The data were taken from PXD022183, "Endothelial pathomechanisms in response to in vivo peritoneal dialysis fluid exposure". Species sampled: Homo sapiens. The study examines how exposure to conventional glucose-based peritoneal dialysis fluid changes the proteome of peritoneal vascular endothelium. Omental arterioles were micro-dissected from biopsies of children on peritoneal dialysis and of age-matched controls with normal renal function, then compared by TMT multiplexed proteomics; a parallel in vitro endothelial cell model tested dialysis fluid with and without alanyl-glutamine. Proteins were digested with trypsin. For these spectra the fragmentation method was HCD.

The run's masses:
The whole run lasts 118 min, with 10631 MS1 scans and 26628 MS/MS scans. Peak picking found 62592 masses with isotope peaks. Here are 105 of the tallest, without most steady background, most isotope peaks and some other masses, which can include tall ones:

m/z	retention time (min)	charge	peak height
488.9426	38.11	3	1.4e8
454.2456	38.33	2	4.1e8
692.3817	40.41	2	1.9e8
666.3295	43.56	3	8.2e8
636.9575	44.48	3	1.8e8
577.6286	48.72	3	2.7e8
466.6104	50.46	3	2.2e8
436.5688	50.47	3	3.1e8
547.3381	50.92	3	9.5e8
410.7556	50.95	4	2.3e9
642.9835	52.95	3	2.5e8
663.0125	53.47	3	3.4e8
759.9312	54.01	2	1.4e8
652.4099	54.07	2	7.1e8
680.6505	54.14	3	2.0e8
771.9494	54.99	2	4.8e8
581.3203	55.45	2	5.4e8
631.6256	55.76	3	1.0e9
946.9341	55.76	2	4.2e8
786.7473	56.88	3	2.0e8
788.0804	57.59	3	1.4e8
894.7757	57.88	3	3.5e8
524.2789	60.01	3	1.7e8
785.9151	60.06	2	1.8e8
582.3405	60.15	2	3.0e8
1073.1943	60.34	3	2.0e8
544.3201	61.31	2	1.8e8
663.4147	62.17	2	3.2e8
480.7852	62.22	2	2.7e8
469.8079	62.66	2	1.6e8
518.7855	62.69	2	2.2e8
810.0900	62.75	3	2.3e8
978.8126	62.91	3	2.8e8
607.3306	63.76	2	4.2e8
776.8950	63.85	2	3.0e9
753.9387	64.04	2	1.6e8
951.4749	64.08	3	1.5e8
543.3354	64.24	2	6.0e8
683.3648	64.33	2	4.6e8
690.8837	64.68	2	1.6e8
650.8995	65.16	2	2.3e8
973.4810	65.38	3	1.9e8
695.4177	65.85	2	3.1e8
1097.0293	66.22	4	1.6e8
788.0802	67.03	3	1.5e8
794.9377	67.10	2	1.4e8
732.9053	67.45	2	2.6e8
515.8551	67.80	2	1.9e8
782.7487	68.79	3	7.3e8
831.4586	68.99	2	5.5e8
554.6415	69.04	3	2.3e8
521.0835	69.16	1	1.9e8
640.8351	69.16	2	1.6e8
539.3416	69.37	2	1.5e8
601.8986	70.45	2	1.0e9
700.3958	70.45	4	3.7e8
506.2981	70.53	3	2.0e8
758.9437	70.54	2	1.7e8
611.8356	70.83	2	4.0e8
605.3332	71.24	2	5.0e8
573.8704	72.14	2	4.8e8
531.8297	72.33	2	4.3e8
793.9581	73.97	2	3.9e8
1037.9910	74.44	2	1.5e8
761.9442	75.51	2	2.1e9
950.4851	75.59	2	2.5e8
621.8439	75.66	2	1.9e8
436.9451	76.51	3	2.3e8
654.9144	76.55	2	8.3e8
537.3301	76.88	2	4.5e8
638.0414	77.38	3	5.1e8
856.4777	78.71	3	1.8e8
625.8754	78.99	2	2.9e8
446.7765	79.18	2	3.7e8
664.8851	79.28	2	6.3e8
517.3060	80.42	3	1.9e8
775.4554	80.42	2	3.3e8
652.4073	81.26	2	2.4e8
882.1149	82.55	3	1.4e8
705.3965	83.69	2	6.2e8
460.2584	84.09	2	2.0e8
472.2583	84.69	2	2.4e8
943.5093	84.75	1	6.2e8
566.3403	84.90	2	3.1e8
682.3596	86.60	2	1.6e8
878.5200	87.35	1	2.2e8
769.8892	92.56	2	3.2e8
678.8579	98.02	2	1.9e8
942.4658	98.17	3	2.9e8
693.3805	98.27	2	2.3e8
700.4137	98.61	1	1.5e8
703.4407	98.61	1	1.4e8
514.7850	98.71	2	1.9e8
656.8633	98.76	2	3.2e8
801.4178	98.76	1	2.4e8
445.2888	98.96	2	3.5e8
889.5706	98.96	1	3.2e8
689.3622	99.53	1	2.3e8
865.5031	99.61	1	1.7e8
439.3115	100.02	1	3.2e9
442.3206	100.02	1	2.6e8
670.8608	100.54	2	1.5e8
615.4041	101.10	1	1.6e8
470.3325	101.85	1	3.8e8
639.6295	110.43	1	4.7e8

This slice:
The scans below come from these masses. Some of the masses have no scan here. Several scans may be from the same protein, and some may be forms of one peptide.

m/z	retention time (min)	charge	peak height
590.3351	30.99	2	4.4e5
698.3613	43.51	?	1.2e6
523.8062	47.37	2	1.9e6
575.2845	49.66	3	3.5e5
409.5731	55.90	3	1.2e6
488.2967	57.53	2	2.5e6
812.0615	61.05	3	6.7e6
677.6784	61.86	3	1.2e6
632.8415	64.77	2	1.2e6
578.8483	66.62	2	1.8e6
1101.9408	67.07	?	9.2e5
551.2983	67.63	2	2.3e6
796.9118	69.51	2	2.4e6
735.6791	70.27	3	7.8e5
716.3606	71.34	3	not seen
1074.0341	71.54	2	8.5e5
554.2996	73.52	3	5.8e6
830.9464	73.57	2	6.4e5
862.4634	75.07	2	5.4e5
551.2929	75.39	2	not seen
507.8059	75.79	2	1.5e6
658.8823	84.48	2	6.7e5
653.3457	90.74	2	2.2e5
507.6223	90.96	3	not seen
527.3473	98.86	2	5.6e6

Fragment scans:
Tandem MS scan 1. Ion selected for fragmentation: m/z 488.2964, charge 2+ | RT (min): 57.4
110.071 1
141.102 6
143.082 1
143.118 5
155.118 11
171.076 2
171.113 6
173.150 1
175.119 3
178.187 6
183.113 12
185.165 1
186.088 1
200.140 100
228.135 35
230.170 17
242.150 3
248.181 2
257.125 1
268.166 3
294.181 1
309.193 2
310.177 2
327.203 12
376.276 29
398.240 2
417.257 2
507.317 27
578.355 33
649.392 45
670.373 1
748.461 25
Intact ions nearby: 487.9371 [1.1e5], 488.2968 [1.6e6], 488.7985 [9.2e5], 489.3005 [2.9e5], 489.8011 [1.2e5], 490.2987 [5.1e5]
Sequence: NIVAAMK[+229.1629]
How sure: 0.98
Protein: Flavin reductase (NADPH) (BLVRB, P30043)
Assigned peaks:
internal-AA 143.082
internal-VA-28 143.118
internal-VA 171.113
a2 200.140
b2 228.135
cleaved tag 230.170
internal-VAA 242.150
b3-18 309.193
b3-17 310.177
b3 327.203
y1 376.276
b4 398.240
y2 507.317
y3 578.355
y4 649.392
y5 748.461

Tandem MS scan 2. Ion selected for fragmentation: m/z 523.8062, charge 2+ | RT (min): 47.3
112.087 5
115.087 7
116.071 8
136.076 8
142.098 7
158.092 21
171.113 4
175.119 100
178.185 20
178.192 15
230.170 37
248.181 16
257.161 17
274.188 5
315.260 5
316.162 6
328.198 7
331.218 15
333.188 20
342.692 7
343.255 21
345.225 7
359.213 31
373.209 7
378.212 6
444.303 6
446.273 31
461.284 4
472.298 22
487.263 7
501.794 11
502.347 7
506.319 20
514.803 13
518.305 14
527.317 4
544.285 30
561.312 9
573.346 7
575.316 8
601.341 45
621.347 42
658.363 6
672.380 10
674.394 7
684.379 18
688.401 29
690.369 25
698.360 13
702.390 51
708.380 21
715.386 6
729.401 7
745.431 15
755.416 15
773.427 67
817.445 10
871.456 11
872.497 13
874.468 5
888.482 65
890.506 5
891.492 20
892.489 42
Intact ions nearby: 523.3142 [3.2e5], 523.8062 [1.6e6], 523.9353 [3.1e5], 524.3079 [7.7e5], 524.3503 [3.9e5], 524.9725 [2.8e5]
Sequence: [+229.1629]-ELEATVR
How sure: 0.98
Protein: Xin actin-binding repeat-containing protein 1 (XIRP1, Q702N8)
Assigned peaks:
imm. R-17 112.087
y1-17 158.092
y1 175.119
cleaved tag 230.170
y2-17 257.161
y2 274.188
a1 331.218
b1 359.213
a2 444.303
y4 446.273
b2 472.298
p-18^2 514.803
a3 573.346
y5 575.316
b3 601.341
b4 672.380
y6 688.401
a5 745.431
b5-18 755.416
b5 773.427
b6 872.497

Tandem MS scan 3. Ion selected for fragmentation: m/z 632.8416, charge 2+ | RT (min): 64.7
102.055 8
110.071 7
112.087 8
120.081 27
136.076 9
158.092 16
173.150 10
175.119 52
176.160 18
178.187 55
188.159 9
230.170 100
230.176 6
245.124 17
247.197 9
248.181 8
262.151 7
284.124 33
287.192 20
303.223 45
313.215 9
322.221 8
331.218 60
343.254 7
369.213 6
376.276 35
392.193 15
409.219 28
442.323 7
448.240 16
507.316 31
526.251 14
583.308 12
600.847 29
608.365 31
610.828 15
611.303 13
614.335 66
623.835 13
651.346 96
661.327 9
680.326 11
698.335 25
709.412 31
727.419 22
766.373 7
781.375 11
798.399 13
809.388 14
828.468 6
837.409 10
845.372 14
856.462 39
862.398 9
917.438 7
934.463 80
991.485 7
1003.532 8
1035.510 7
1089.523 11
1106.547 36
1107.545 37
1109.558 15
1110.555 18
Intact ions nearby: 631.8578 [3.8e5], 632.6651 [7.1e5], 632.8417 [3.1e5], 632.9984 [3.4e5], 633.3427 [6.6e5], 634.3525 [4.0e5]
Sequence: [+229.1629]-TPADLEFSR
How sure: 0.99
Protein: Zinc finger and SCAN domain-containing protein 18 (ZSCAN18, Q8TBC5)
Assigned peaks:
imm. E 102.055
imm. R-17 112.087
imm. F 120.081
y1-17 158.092
y1 175.119
cleaved tag 230.170
y2-17 245.124
y2 262.151
internal-PAD 284.124
a1 303.223
b1 331.218
y3-17 392.193
y3 409.219
internal-PADLE 526.251
b4 614.335
p-18^2 623.835
y5 651.346
b5-18 709.412
b5 727.419
y6 766.373
a6 828.468
y7 837.409
b6 856.462
y8-17 917.438
y8 934.463
b7 1003.532

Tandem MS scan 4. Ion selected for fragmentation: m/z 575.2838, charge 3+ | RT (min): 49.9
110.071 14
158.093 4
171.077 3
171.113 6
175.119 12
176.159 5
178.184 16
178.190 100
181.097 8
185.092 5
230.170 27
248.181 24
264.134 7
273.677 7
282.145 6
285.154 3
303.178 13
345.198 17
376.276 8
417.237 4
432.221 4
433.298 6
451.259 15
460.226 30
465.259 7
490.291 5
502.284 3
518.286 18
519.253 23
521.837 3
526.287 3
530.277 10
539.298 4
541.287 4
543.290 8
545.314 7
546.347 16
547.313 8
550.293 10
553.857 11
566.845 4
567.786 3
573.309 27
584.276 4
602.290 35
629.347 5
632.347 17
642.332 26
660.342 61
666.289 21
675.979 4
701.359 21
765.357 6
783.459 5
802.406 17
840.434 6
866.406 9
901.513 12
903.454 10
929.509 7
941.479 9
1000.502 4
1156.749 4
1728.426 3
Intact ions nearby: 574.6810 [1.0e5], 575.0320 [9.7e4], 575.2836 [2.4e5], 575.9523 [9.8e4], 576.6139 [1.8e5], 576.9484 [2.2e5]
Sequence: [+229.1629]-N[+0.9840]DLSPTTVM[+15.9949]SEGAR
How sure: 0.99
Protein: Flavin reductase (NADPH) (BLVRB, P30043)
Assigned peaks:
y1-17 158.093
y1 175.119
cleaved tag 230.170
y3 303.178
b1 345.198
y4 432.221
b2 460.226
y5 519.253
a3 545.314
b3 573.309
y6-64 602.290
a4 632.347
b4-18 642.332
b4 660.342
y6 666.289
y7-64 701.359
y7 765.357
y8-64 802.406
b6-18 840.434
y8 866.406
y9-64 903.454
b7-18 941.479
y10-64 1000.502

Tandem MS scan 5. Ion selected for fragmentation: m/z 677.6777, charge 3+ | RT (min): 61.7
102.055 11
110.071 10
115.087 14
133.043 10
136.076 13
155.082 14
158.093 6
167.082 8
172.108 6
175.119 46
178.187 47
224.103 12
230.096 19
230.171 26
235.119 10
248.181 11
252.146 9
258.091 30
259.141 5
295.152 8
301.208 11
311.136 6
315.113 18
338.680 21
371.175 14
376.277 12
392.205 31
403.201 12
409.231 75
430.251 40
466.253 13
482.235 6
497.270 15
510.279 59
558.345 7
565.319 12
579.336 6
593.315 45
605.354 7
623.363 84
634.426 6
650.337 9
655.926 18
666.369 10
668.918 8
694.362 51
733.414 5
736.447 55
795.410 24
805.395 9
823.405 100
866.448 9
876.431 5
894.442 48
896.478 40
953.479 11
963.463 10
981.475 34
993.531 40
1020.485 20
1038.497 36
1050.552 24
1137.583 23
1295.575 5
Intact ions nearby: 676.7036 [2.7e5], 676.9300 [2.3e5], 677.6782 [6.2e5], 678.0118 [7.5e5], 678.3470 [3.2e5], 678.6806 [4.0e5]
Sequence: [+229.1629]-AEYTEASGPC[+57.0215]ILTPHR
How sure: 0.99
Protein: 2-aminoethanethiol dioxygenase (ADO, Q96SZ5)
Assigned peaks:
imm. E 102.055
imm. H 110.071
imm. C(cam) 133.043
imm. Y 136.076
internal-GP 155.082
y1-17 158.093
y1 175.119
internal-PC[+57.0215]-28 230.096
cleaved tag 230.171
internal-PH 235.119
internal-PC[+57.0215] 258.091
y2-17 295.152
b1 301.208
internal-GPC[+57.0215] 315.113
internal-PC[+57.0215]I 371.175
y3-17 392.205
y3 409.231
b2 430.251
y8^2 497.270
y4 510.279
a3 565.319
b3 593.315
y5-18 605.354
y5 623.363
a4 666.369
b4 694.362
y6 736.447
a5 795.410
b5-18 805.395
b5 823.405
a6 866.448
b6-18 876.431
b6 894.442
y7 896.478
a7 953.479
b7-18 963.463
b7 981.475
y8 993.531
b8-18 1020.485
b8 1038.497
y9 1050.552
y10 1137.583
b10 1295.575

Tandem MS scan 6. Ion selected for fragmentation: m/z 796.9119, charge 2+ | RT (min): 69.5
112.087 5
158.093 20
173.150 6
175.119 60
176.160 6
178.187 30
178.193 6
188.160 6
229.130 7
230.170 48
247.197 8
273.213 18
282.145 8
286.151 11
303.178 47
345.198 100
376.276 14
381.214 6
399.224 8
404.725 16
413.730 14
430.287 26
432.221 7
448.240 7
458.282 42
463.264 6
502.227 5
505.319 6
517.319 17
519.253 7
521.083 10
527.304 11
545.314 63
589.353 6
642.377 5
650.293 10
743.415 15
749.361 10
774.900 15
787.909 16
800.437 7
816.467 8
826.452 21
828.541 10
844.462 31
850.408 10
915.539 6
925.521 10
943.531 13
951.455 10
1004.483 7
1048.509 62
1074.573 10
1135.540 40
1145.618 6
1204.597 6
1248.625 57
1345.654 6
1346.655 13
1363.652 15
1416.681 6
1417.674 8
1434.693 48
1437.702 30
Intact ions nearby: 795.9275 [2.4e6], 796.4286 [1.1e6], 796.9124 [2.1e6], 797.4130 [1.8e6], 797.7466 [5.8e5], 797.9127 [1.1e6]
Against scan 4, this peptide measures about 131.02 Da lighter. Shared peaks include that scan's y1, y3, y4 and y5.
Sequence: [+229.1629]-DLSPTTVMSEGAR
How sure: 0.99
Protein: Flavin reductase (NADPH) (BLVRB, P30043)
Assigned peaks:
imm. R-17 112.087
y1-17 158.093
y1 175.119
y2-17 229.130
cleaved tag 230.170
y3-17 286.151
y3 303.178
b1 345.198
internal-LSPT 399.224
a2 430.287
y4 432.221
b2 458.282
y5-17 502.227
a3 517.319
y5 519.253
b3-18 527.304
b3 545.314
y6 650.293
b5 743.415
y7 749.361
p-18^2 787.909
a6 816.467
b6-18 826.452
b6 844.462
y8 850.408
a7 915.539
b7-18 925.521
b7 943.531
y9 951.455
y10 1048.509
b8 1074.573
y11 1135.540
y12 1248.625

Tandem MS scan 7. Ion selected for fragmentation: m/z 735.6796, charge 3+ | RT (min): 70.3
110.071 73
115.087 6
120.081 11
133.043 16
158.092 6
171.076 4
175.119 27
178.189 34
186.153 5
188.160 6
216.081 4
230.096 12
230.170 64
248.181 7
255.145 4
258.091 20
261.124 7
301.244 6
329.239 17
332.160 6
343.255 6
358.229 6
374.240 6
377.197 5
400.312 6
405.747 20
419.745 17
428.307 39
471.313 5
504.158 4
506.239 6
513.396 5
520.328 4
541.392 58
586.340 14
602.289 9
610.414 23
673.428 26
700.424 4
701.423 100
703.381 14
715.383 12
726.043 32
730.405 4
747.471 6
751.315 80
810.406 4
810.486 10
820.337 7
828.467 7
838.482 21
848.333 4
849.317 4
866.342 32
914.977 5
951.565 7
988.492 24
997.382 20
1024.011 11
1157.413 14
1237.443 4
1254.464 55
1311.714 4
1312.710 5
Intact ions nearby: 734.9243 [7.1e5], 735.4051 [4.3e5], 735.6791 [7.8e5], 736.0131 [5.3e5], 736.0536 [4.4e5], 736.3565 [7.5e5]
Sequence: [+229.1629]-VVIC[+57.0215]HLPC[+57.0215]MN[+0.9840]GGQC[+57.0215]SSR
How sure: 0.99
Protein: Latent-transforming growth factor beta-binding protein 1 (LTBP1, Q14766)
Assigned peaks:
imm. H 110.071
imm. C(cam) 133.043
y1-17 158.092
y1 175.119
internal-PC[+57.0215]-28 230.096
cleaved tag 230.170
internal-PC[+57.0215] 258.091
a1 301.244
b1 329.239
y3-17 332.160
a2 400.312
b5^2 419.745
b2 428.307
internal-PC[+57.0215]MN[+0.9840] 504.158
a3 513.396
b3 541.392
a4 673.428
b4 701.423
y7 751.315
a5 810.486
b5 838.482
y8-18 848.333
y8-17 849.317
y8 866.342
b6 951.565
y9 997.382
y10 1157.413
y11-17 1237.443
y11 1254.464

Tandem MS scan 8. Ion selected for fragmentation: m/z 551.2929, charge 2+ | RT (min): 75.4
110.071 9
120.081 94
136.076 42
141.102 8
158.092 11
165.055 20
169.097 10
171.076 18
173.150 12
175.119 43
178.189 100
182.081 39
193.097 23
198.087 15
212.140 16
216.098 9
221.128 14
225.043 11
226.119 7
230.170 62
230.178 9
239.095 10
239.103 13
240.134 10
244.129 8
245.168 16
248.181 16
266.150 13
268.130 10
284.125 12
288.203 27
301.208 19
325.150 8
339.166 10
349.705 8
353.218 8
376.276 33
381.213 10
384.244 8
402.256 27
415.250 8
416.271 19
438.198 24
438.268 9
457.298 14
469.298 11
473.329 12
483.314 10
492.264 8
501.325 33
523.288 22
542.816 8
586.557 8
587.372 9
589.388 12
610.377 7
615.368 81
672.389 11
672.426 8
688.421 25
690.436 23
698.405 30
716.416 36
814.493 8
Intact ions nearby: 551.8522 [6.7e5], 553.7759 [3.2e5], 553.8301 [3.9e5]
Sequence: [+229.1629]-ATVNTFGY
How sure: 0.99
Protein: Splicing factor 3B subunit 1 (SF3B1, O75533)
Assigned peaks:
imm. F 120.081
imm. Y 136.076
y1 182.081
cleaved tag 230.170
y2 239.103
b1 301.208
b2-18 384.244
b2 402.256
a3 473.329
b3-18 483.314
b3 501.325
a4 587.372
b4 615.368
a5 688.421
b5-18 698.405
b5 716.416

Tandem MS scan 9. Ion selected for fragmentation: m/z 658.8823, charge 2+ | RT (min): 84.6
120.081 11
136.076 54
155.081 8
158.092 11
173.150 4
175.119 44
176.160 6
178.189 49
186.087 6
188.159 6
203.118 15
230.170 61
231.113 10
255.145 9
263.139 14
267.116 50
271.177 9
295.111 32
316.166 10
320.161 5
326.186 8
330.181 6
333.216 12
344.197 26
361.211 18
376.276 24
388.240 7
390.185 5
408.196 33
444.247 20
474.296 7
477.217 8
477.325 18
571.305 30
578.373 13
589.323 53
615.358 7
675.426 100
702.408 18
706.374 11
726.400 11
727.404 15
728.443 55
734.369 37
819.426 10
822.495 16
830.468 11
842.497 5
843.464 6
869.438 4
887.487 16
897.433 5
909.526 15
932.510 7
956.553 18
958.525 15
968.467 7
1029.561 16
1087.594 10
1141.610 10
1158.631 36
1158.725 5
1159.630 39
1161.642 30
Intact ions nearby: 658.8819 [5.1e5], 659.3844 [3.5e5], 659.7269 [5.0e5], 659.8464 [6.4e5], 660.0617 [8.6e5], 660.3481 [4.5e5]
Sequence: [+229.1629]-MLDLQGAALR
How sure: 0.99
Protein: ABI gene family member 3 (ABI3, Q9P2A4)
Assigned peaks:
y1-17 158.092
y1 175.119
cleaved tag 230.170
y2-17 271.177
a1 333.216
b1 361.211
b2 474.296
b3 589.323
y6 615.358
b4 702.408
y7 728.443
b5 830.468
y8 843.464
b6 887.487
y9 956.553
b7 958.525
b8 1029.561

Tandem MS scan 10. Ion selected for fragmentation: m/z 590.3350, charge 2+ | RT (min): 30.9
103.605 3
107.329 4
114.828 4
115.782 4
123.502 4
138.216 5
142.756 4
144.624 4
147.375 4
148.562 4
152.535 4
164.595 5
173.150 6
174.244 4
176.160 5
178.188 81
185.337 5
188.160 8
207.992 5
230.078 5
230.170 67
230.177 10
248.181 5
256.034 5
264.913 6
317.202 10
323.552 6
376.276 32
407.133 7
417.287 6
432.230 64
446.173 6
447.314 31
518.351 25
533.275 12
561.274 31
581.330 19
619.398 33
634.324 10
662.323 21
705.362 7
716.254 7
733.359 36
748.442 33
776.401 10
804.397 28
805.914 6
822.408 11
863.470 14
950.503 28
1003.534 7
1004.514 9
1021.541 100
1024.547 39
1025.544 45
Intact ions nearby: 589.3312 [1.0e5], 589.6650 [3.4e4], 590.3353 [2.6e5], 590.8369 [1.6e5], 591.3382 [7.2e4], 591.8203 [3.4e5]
Sequence: [+229.1629]-SDETAAK[+229.1629]
How sure: 0.99
Protein: Heat shock protein beta-1 (HSPB1, P04792)
Assigned peaks:
cleaved tag 230.170
b1 317.202
y1 376.276
b2 432.230
y2 447.314
y3 518.351
a3 533.275
b3 561.274
p-18^2 581.330
y4 619.398
a4 634.324
b4 662.323
a5 705.362
b5 733.359
y5 748.442
a6 776.401
b6 804.397
y6 863.470

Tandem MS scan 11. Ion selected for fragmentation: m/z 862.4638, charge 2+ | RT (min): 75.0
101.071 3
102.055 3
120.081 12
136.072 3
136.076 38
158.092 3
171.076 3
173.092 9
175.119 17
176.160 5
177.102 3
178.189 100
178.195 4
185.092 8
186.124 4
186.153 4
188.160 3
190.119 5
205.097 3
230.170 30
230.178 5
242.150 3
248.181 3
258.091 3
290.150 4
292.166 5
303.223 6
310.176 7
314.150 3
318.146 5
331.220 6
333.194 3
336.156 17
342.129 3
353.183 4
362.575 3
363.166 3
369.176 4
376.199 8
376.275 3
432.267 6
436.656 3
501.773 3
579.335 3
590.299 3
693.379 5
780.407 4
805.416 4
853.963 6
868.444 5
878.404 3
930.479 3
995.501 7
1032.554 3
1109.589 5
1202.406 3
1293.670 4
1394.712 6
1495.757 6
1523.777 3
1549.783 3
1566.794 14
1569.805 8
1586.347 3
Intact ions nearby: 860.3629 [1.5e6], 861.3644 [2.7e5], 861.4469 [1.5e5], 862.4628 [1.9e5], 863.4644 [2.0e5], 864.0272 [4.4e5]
Sequence: [+229.1629]-TTFNSSQLQALER
How sure: 0.99
Protein: Paired mesoderm homeobox protein 1 (PRRX1, P54821) (or a close relative)
Assigned peaks:
imm. Q 101.071
imm. E 102.055
imm. F 120.081
y1-17 158.092
y1 175.119
cleaved tag 230.170
a1 303.223
b1 331.220
b2 432.267
b3 579.335
b4 693.379
b5 780.407
b7 995.501

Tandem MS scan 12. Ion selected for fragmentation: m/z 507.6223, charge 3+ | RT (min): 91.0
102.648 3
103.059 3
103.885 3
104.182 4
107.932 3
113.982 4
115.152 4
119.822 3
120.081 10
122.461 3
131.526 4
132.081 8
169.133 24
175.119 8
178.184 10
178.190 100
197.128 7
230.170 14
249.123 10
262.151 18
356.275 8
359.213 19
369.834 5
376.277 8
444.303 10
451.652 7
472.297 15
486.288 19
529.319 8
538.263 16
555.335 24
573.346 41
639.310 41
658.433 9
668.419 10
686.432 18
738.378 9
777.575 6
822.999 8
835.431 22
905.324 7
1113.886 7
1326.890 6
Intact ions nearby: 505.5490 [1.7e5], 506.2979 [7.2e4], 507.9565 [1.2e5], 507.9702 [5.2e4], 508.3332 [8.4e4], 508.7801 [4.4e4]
Sequence: [+229.1629]-EITIPVTFESR
How sure: 0.99
Protein: Heat shock protein beta-1 (HSPB1, P04792)
Assigned peaks:
imm. F 120.081
internal-PV-28 169.133
y1 175.119
internal-PV 197.128
cleaved tag 230.170
internal-TF 249.123
y2 262.151
b1 359.213
a2 444.303
b2 472.297
y4 538.263
b3-18 555.335
b3 573.346
y5 639.310
a4 658.433
b4-18 668.419
b4 686.432
y6 738.378
y7 835.431

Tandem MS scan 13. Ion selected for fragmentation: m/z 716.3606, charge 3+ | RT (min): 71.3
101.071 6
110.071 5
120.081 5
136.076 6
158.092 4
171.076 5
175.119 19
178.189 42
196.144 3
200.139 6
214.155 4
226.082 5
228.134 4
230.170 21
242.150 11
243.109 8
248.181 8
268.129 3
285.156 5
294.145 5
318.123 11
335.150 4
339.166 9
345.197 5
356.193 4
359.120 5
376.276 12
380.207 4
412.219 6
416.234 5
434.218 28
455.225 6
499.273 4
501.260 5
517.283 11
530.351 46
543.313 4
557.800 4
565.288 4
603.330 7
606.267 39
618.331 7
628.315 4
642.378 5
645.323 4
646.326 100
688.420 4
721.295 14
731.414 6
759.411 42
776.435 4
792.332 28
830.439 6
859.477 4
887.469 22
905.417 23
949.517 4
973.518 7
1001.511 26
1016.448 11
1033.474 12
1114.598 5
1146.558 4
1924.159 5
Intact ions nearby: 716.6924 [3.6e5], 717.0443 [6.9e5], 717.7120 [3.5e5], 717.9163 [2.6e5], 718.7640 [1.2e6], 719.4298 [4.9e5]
Sequence: [+229.1629]-DATEIQNIQIADGDVC[+57.0215]R
How sure: 0.99
Protein: Vacuolar protein sorting-associated protein 26C (VPS26C, O14972)
Assigned peaks:
imm. Q 101.071
y1-17 158.092
y1 175.119
internal-NI-28 200.139
internal-IQ-28 214.155
internal-NI 228.134
cleaved tag 230.170
internal-IQ 242.150
internal-QN 243.109
y2-17 318.123
y2 335.150
b1 345.197
internal-IQN 356.193
internal-ADGD 359.120
b2 416.234
y3 434.218
b3-18 499.273
b3 517.283
y5 606.267
a4 618.331
b4-18 628.315
b4 646.326
y6 721.295
a5 731.414
b5 759.411
y7 792.332
a6 859.477
b6 887.469
y8 905.417
a7 973.518
b7 1001.511
y9-17 1016.448
y9 1033.474
b8 1114.598
y10 1146.558

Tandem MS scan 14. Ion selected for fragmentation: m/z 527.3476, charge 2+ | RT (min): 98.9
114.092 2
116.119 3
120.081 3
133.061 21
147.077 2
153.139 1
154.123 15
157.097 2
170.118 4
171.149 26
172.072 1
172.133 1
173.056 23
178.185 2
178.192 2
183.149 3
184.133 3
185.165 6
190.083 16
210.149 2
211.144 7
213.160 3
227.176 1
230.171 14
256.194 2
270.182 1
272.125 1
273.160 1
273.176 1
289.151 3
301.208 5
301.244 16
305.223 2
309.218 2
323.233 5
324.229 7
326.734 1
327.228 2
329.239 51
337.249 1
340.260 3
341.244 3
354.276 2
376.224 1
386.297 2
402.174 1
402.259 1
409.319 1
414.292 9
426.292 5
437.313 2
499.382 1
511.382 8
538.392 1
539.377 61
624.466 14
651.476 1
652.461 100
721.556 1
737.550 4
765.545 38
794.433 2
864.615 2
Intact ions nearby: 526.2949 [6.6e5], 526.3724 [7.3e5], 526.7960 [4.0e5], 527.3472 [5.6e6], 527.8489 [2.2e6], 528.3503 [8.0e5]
Sequence: no confident match

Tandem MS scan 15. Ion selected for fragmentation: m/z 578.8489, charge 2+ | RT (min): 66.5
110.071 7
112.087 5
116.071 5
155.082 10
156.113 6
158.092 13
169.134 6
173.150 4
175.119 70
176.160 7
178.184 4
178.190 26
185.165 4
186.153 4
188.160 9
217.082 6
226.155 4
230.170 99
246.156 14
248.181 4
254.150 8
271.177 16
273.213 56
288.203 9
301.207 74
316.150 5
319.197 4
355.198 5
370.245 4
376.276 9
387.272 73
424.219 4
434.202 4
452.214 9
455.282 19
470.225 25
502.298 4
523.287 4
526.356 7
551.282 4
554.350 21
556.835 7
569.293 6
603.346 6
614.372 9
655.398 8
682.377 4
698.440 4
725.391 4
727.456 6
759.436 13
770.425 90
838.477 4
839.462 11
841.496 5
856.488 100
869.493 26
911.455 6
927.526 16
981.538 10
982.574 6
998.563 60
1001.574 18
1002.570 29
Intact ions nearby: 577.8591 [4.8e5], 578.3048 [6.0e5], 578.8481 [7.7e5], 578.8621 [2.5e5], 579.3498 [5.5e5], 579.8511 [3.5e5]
Sequence: [+229.1629]-APGVTDVLR
How sure: 0.99
Protein: Interferon-induced protein with tetratricopeptide repeats 2 (IFIT2, P09913)
Assigned peaks:
imm. R-17 112.087
internal-PG 155.082
y1-17 158.092
y1 175.119
internal-TD 217.082
cleaved tag 230.170
internal-PGV 254.150
y2-17 271.177
a1 273.213
y2 288.203
b1 301.207
internal-VTD 316.150
internal-PGVT 355.198
y3-17 370.245
y3 387.272
b3 455.282
internal-PGVTD 470.225
y4 502.298
a4 526.356
b4 554.350
internal-PGVTDV 569.293
y5 603.346
b5 655.398
y7 759.436
b6 770.425
y8-18 838.477
y8-17 839.462
a7 841.496
y8 856.488
b7 869.493
b8 982.574

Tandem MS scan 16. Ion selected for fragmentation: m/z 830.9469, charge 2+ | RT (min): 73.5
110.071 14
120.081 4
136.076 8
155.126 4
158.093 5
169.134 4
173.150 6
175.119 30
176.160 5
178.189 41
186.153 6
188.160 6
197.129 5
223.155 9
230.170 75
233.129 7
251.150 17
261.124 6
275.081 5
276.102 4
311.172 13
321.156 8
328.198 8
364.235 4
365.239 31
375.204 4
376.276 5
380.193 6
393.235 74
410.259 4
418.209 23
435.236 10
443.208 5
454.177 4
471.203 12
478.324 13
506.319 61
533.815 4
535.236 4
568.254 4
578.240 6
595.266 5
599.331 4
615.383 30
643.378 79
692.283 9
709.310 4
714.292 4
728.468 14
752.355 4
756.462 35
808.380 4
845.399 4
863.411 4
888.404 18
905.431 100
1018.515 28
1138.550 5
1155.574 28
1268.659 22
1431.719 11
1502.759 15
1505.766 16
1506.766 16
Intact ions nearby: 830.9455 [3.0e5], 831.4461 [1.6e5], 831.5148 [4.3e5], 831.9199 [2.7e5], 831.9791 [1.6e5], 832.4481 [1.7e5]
Sequence: [+229.1629]-YLHIPVNC[+57.0215]PYR
How sure: 0.99
Protein: Catalase (CAT, P04040)
Assigned peaks:
imm. H 110.071
imm. Y 136.076
y1-17 158.093
internal-PV-28 169.134
y1 175.119
internal-PV 197.129
internal-LH-28 223.155
cleaved tag 230.170
internal-PY-28 233.129
internal-LH 251.150
internal-PY 261.124
internal-NC[+57.0215] 275.081
internal-PVN 311.172
y2-17 321.156
internal-LHI 364.235
a1 365.239
b1 393.235
y3-17 418.209
y3 435.236
internal-PVNC[+57.0215] 471.203
a2 478.324
b2 506.319
b7^2 533.815
internal-PVNC[+57.0215]P 568.254
y4-17 578.240
y4 595.266
a3 615.383
b3 643.378
y5-17 692.283
y5 709.310
a4 728.468
b4 756.462
y6 808.380
y7-17 888.404
y7 905.431
y8 1018.515
y9-17 1138.550
y9 1155.574
y10 1268.659

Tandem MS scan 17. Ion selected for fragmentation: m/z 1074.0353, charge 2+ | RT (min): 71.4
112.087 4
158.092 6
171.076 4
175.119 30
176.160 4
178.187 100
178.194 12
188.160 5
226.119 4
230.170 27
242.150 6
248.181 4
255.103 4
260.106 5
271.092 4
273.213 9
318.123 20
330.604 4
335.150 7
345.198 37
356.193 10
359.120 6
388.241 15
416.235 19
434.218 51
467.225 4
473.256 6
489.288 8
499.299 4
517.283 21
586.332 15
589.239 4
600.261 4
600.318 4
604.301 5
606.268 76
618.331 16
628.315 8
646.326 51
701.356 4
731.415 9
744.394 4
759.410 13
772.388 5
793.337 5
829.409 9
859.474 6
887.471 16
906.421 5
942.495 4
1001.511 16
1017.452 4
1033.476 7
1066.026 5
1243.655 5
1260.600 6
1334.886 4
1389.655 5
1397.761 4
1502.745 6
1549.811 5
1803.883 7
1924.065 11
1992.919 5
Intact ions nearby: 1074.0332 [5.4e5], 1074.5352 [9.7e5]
Same neutral mass as scan 13, at another charge and at about the same time. The peaks in common include scan 13's b5, b6, b7, y1, y2, y3, y5 and y9.
Sequence: [+229.1629]-DATEIQNIQIADGDVC[+57.0215]R
How sure: 0.99
Protein: Vacuolar protein sorting-associated protein 26C (VPS26C, O14972)
Assigned peaks:
imm. R-17 112.087
y1-17 158.092
y1 175.119
cleaved tag 230.170
internal-IQ 242.150
internal-VC[+57.0215] 260.106
y2-17 318.123
y2 335.150
b1 345.198
internal-IQN 356.193
internal-ADGD 359.120
a2 388.241
b2 416.235
y3 434.218
a3 489.288
b3 517.283
y5-17 589.239
y5 606.268
a4 618.331
b4-18 628.315
b4 646.326
a5 731.415
b5 759.410
a6 859.474
b6 887.471
b7 1001.511
y9 1033.476
y11 1260.600

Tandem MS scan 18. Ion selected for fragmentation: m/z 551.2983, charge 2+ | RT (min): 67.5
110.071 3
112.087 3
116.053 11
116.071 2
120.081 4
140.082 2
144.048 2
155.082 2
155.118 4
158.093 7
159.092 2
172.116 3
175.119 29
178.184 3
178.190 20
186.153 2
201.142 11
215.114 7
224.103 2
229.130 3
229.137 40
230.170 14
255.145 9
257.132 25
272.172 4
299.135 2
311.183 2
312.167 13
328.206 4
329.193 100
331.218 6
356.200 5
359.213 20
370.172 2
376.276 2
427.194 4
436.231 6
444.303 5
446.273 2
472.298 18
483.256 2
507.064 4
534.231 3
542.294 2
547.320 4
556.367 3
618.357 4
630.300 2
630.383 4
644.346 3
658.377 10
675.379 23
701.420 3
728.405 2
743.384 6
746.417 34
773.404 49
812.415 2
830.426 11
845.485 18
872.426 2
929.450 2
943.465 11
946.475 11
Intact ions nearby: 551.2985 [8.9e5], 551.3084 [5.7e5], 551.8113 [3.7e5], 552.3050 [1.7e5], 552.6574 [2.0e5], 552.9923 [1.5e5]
Sequence: [+229.1629]-ELWDGPR
How sure: 0.99
Protein: Xaa-Pro aminopeptidase 3 (XPNPEP3, Q9NQH7)
Assigned peaks:
imm. R-17 112.087
internal-GP 155.082
y1-17 158.093
imm. W 159.092
y1 175.119
cleaved tag 230.170
y2-17 255.145
y2 272.172
y3-18 311.183
y3-17 312.167
y3 329.193
a1 331.218
b1 359.213
y4-17 427.194
a2 444.303
b2 472.298
p-18^2 542.294
y5 630.300
a3 630.383
b3 658.377
y6 743.384
b4 773.404
b5-18 812.415
b5 830.426

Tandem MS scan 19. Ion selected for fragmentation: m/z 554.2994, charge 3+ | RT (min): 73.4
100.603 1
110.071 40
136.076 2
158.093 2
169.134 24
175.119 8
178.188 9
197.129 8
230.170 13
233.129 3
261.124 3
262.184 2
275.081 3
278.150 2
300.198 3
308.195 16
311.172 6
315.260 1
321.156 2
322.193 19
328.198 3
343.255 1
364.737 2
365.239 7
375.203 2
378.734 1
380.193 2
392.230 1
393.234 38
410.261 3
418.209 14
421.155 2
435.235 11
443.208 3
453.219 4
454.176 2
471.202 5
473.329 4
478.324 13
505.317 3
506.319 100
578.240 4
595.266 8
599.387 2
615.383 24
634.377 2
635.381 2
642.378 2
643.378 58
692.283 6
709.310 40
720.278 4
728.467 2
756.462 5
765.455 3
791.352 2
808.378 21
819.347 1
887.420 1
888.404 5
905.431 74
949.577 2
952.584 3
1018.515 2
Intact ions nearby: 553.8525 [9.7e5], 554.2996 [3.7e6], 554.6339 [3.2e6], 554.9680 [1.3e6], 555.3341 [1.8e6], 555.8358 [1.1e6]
Same neutral mass as scan 16, in a different charge state and at about the same time. Recurring here: scan 16's b4, y1, y3, y4, y5, y6, y7 and y8.
Sequence: [+229.1629]-YLHIPVNC[+57.0215]PYR
How sure: 0.99
Protein: Catalase (CAT, P04040)
Assigned peaks:
imm. H 110.071
imm. Y 136.076
y1-17 158.093
internal-PV-28 169.134
y1 175.119
internal-PV 197.129
cleaved tag 230.170
internal-PY-28 233.129
internal-PY 261.124
internal-NC[+57.0215] 275.081
internal-PVN 311.172
y2-17 321.156
b3^2 322.193
a1 365.239
b4^2 378.734
b1 393.234
y3-17 418.209
internal-C[+57.0215]PY 421.155
y3 435.235
y7^2 453.219
internal-PVNC[+57.0215] 471.202
a2 478.324
b2 506.319
y4-17 578.240
y4 595.266
a3 615.383
b3 643.378
y5-17 692.283
y5 709.310
a4 728.467
b4 756.462
y6-17 791.352
y6 808.378
y7-17 888.404
y7 905.431
b6 952.584
y8 1018.515

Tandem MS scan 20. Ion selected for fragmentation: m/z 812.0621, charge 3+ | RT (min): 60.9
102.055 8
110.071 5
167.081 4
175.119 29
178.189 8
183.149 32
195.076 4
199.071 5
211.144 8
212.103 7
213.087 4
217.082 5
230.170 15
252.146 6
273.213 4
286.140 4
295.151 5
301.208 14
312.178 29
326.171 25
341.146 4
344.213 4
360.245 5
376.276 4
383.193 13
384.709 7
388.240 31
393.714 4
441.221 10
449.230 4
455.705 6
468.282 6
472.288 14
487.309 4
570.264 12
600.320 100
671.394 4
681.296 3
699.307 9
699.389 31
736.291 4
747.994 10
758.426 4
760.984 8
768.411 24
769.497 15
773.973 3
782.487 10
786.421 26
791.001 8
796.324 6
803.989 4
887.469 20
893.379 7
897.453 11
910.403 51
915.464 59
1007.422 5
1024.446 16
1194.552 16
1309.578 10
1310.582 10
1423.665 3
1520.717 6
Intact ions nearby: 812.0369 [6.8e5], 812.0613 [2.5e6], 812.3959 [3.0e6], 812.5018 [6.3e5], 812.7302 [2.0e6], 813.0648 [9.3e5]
Sequence: [+229.1629]-ASPDVSEPIDGLNPNEEEHR
How sure: 0.99
Protein: Platelet glycoprotein 4 (CD36, P16671)
Assigned peaks:
imm. E 102.055
imm. H 110.071
y1 175.119
internal-PI-28 183.149
internal-SE-18 199.071
internal-PI 211.144
internal-NP 212.103
internal-PD 213.087
internal-SE 217.082
cleaved tag 230.170
a1 273.213
internal-IDG 286.140
y2-17 295.151
b1 301.208
y2 312.178
internal-PID 326.171
internal-PNE 341.146
a2 360.245
internal-PIDG 383.193
b2 388.240
y3 441.221
y7^2 455.705
y4 570.264
b4 600.320
a5 671.394
y5-18 681.296
y5 699.307
b5 699.389
internal-PNEEEH 736.291
a6 758.426
b6-18 768.411
b6 786.421
y6-17 796.324
a7 887.469
y7-17 893.379
b7-18 897.453
y7 910.403
b7 915.464
y8-17 1007.422
y8 1024.446
y10 1194.552
y11 1309.578
y11 13C 1310.582

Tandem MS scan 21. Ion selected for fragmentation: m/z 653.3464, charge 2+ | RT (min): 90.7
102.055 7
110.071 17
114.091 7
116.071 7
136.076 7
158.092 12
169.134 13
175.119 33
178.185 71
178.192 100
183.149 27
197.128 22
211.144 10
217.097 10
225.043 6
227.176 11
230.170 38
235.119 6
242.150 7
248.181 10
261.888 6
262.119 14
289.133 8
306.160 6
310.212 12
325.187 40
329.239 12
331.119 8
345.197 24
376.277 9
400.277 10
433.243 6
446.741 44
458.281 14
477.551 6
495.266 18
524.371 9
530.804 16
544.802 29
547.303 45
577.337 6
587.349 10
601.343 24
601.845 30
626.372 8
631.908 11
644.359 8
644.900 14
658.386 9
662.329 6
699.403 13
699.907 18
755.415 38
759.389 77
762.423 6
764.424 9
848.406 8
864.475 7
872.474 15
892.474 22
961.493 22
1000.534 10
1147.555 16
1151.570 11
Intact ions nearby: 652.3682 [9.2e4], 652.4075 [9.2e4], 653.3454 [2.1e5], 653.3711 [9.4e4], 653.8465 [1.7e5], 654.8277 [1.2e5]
Sequence: [+229.1629]-DIWDIQMR
How sure: 0.99
Protein: Guanylate-binding protein 2 (GBP2, P32456)
Assigned peaks:
y1-17 158.092
y1 175.119
cleaved tag 230.170
y2-17 289.133
y2 306.160
b1 345.197
b2 458.281
y4 547.303
b3 644.359
y5 662.329
b4 759.389
y6 848.406
b5 872.474
y7 961.493
b6 1000.534

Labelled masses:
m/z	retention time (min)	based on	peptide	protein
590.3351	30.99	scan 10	[+229.1629]-SDETAAK[+229.1629]	HSPB1
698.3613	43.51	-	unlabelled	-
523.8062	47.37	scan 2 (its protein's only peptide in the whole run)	[+229.1629]-ELEATVR	XIRP1 (rests on one peptide)
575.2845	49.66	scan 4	[+229.1629]-N[+0.9840]DLSPTTVM[+15.9949]SEGAR	BLVRB
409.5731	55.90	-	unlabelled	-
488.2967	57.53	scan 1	NIVAAMK[+229.1629]	BLVRB
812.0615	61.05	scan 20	[+229.1629]-ASPDVSEPIDGLNPNEEEHR	CD36
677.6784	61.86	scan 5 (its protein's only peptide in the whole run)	[+229.1629]-AEYTEASGPC[+57.0215]ILTPHR	ADO (rests on one peptide)
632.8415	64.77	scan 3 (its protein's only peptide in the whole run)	[+229.1629]-TPADLEFSR	ZSCAN18 (rests on one peptide)
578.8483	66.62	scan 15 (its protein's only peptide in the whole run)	[+229.1629]-APGVTDVLR	IFIT2 (rests on one peptide)
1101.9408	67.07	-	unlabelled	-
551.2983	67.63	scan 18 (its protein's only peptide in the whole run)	[+229.1629]-ELWDGPR	XPNPEP3 (rests on one peptide)
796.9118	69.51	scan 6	[+229.1629]-DLSPTTVMSEGAR	BLVRB
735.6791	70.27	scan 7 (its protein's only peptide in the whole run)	[+229.1629]-VVIC[+57.0215]HLPC[+57.0215]MN[+0.9840]GGQC[+57.0215]SSR	LTBP1 (rests on one peptide)
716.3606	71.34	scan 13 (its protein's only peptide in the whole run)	[+229.1629]-DATEIQNIQIADGDVC[+57.0215]R	VPS26C (rests on one peptide)
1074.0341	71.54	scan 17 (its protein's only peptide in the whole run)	[+229.1629]-DATEIQNIQIADGDVC[+57.0215]R	VPS26C (rests on one peptide)
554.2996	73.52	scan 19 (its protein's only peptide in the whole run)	[+229.1629]-YLHIPVNC[+57.0215]PYR	CAT (rests on one peptide)
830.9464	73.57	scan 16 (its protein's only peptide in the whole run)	[+229.1629]-YLHIPVNC[+57.0215]PYR	CAT (rests on one peptide)
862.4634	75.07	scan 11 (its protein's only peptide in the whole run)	[+229.1629]-TTFNSSQLQALER	PRRX1 (or a close relative) (rests on one peptide)
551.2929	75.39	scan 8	[+229.1629]-ATVNTFGY	SF3B1
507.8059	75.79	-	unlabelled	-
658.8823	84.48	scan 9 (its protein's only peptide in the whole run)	[+229.1629]-MLDLQGAALR	ABI3 (rests on one peptide)
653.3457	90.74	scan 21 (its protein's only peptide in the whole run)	[+229.1629]-DIWDIQMR	GBP2 (rests on one peptide)
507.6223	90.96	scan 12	[+229.1629]-EITIPVTFESR	HSPB1
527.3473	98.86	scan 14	unlabelled	-

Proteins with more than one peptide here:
- Scans 1, 4 and 6: 3 peptides of Flavin reductase (NADPH) (BLVRB, P30043). These scans cover residues 79-99 of its 206 residues.
- Scans 10 and 12: 2 peptides of Heat shock protein beta-1 (HSPB1, P04792). These scans cover residues 178-188 and 199-205 of its 205 residues.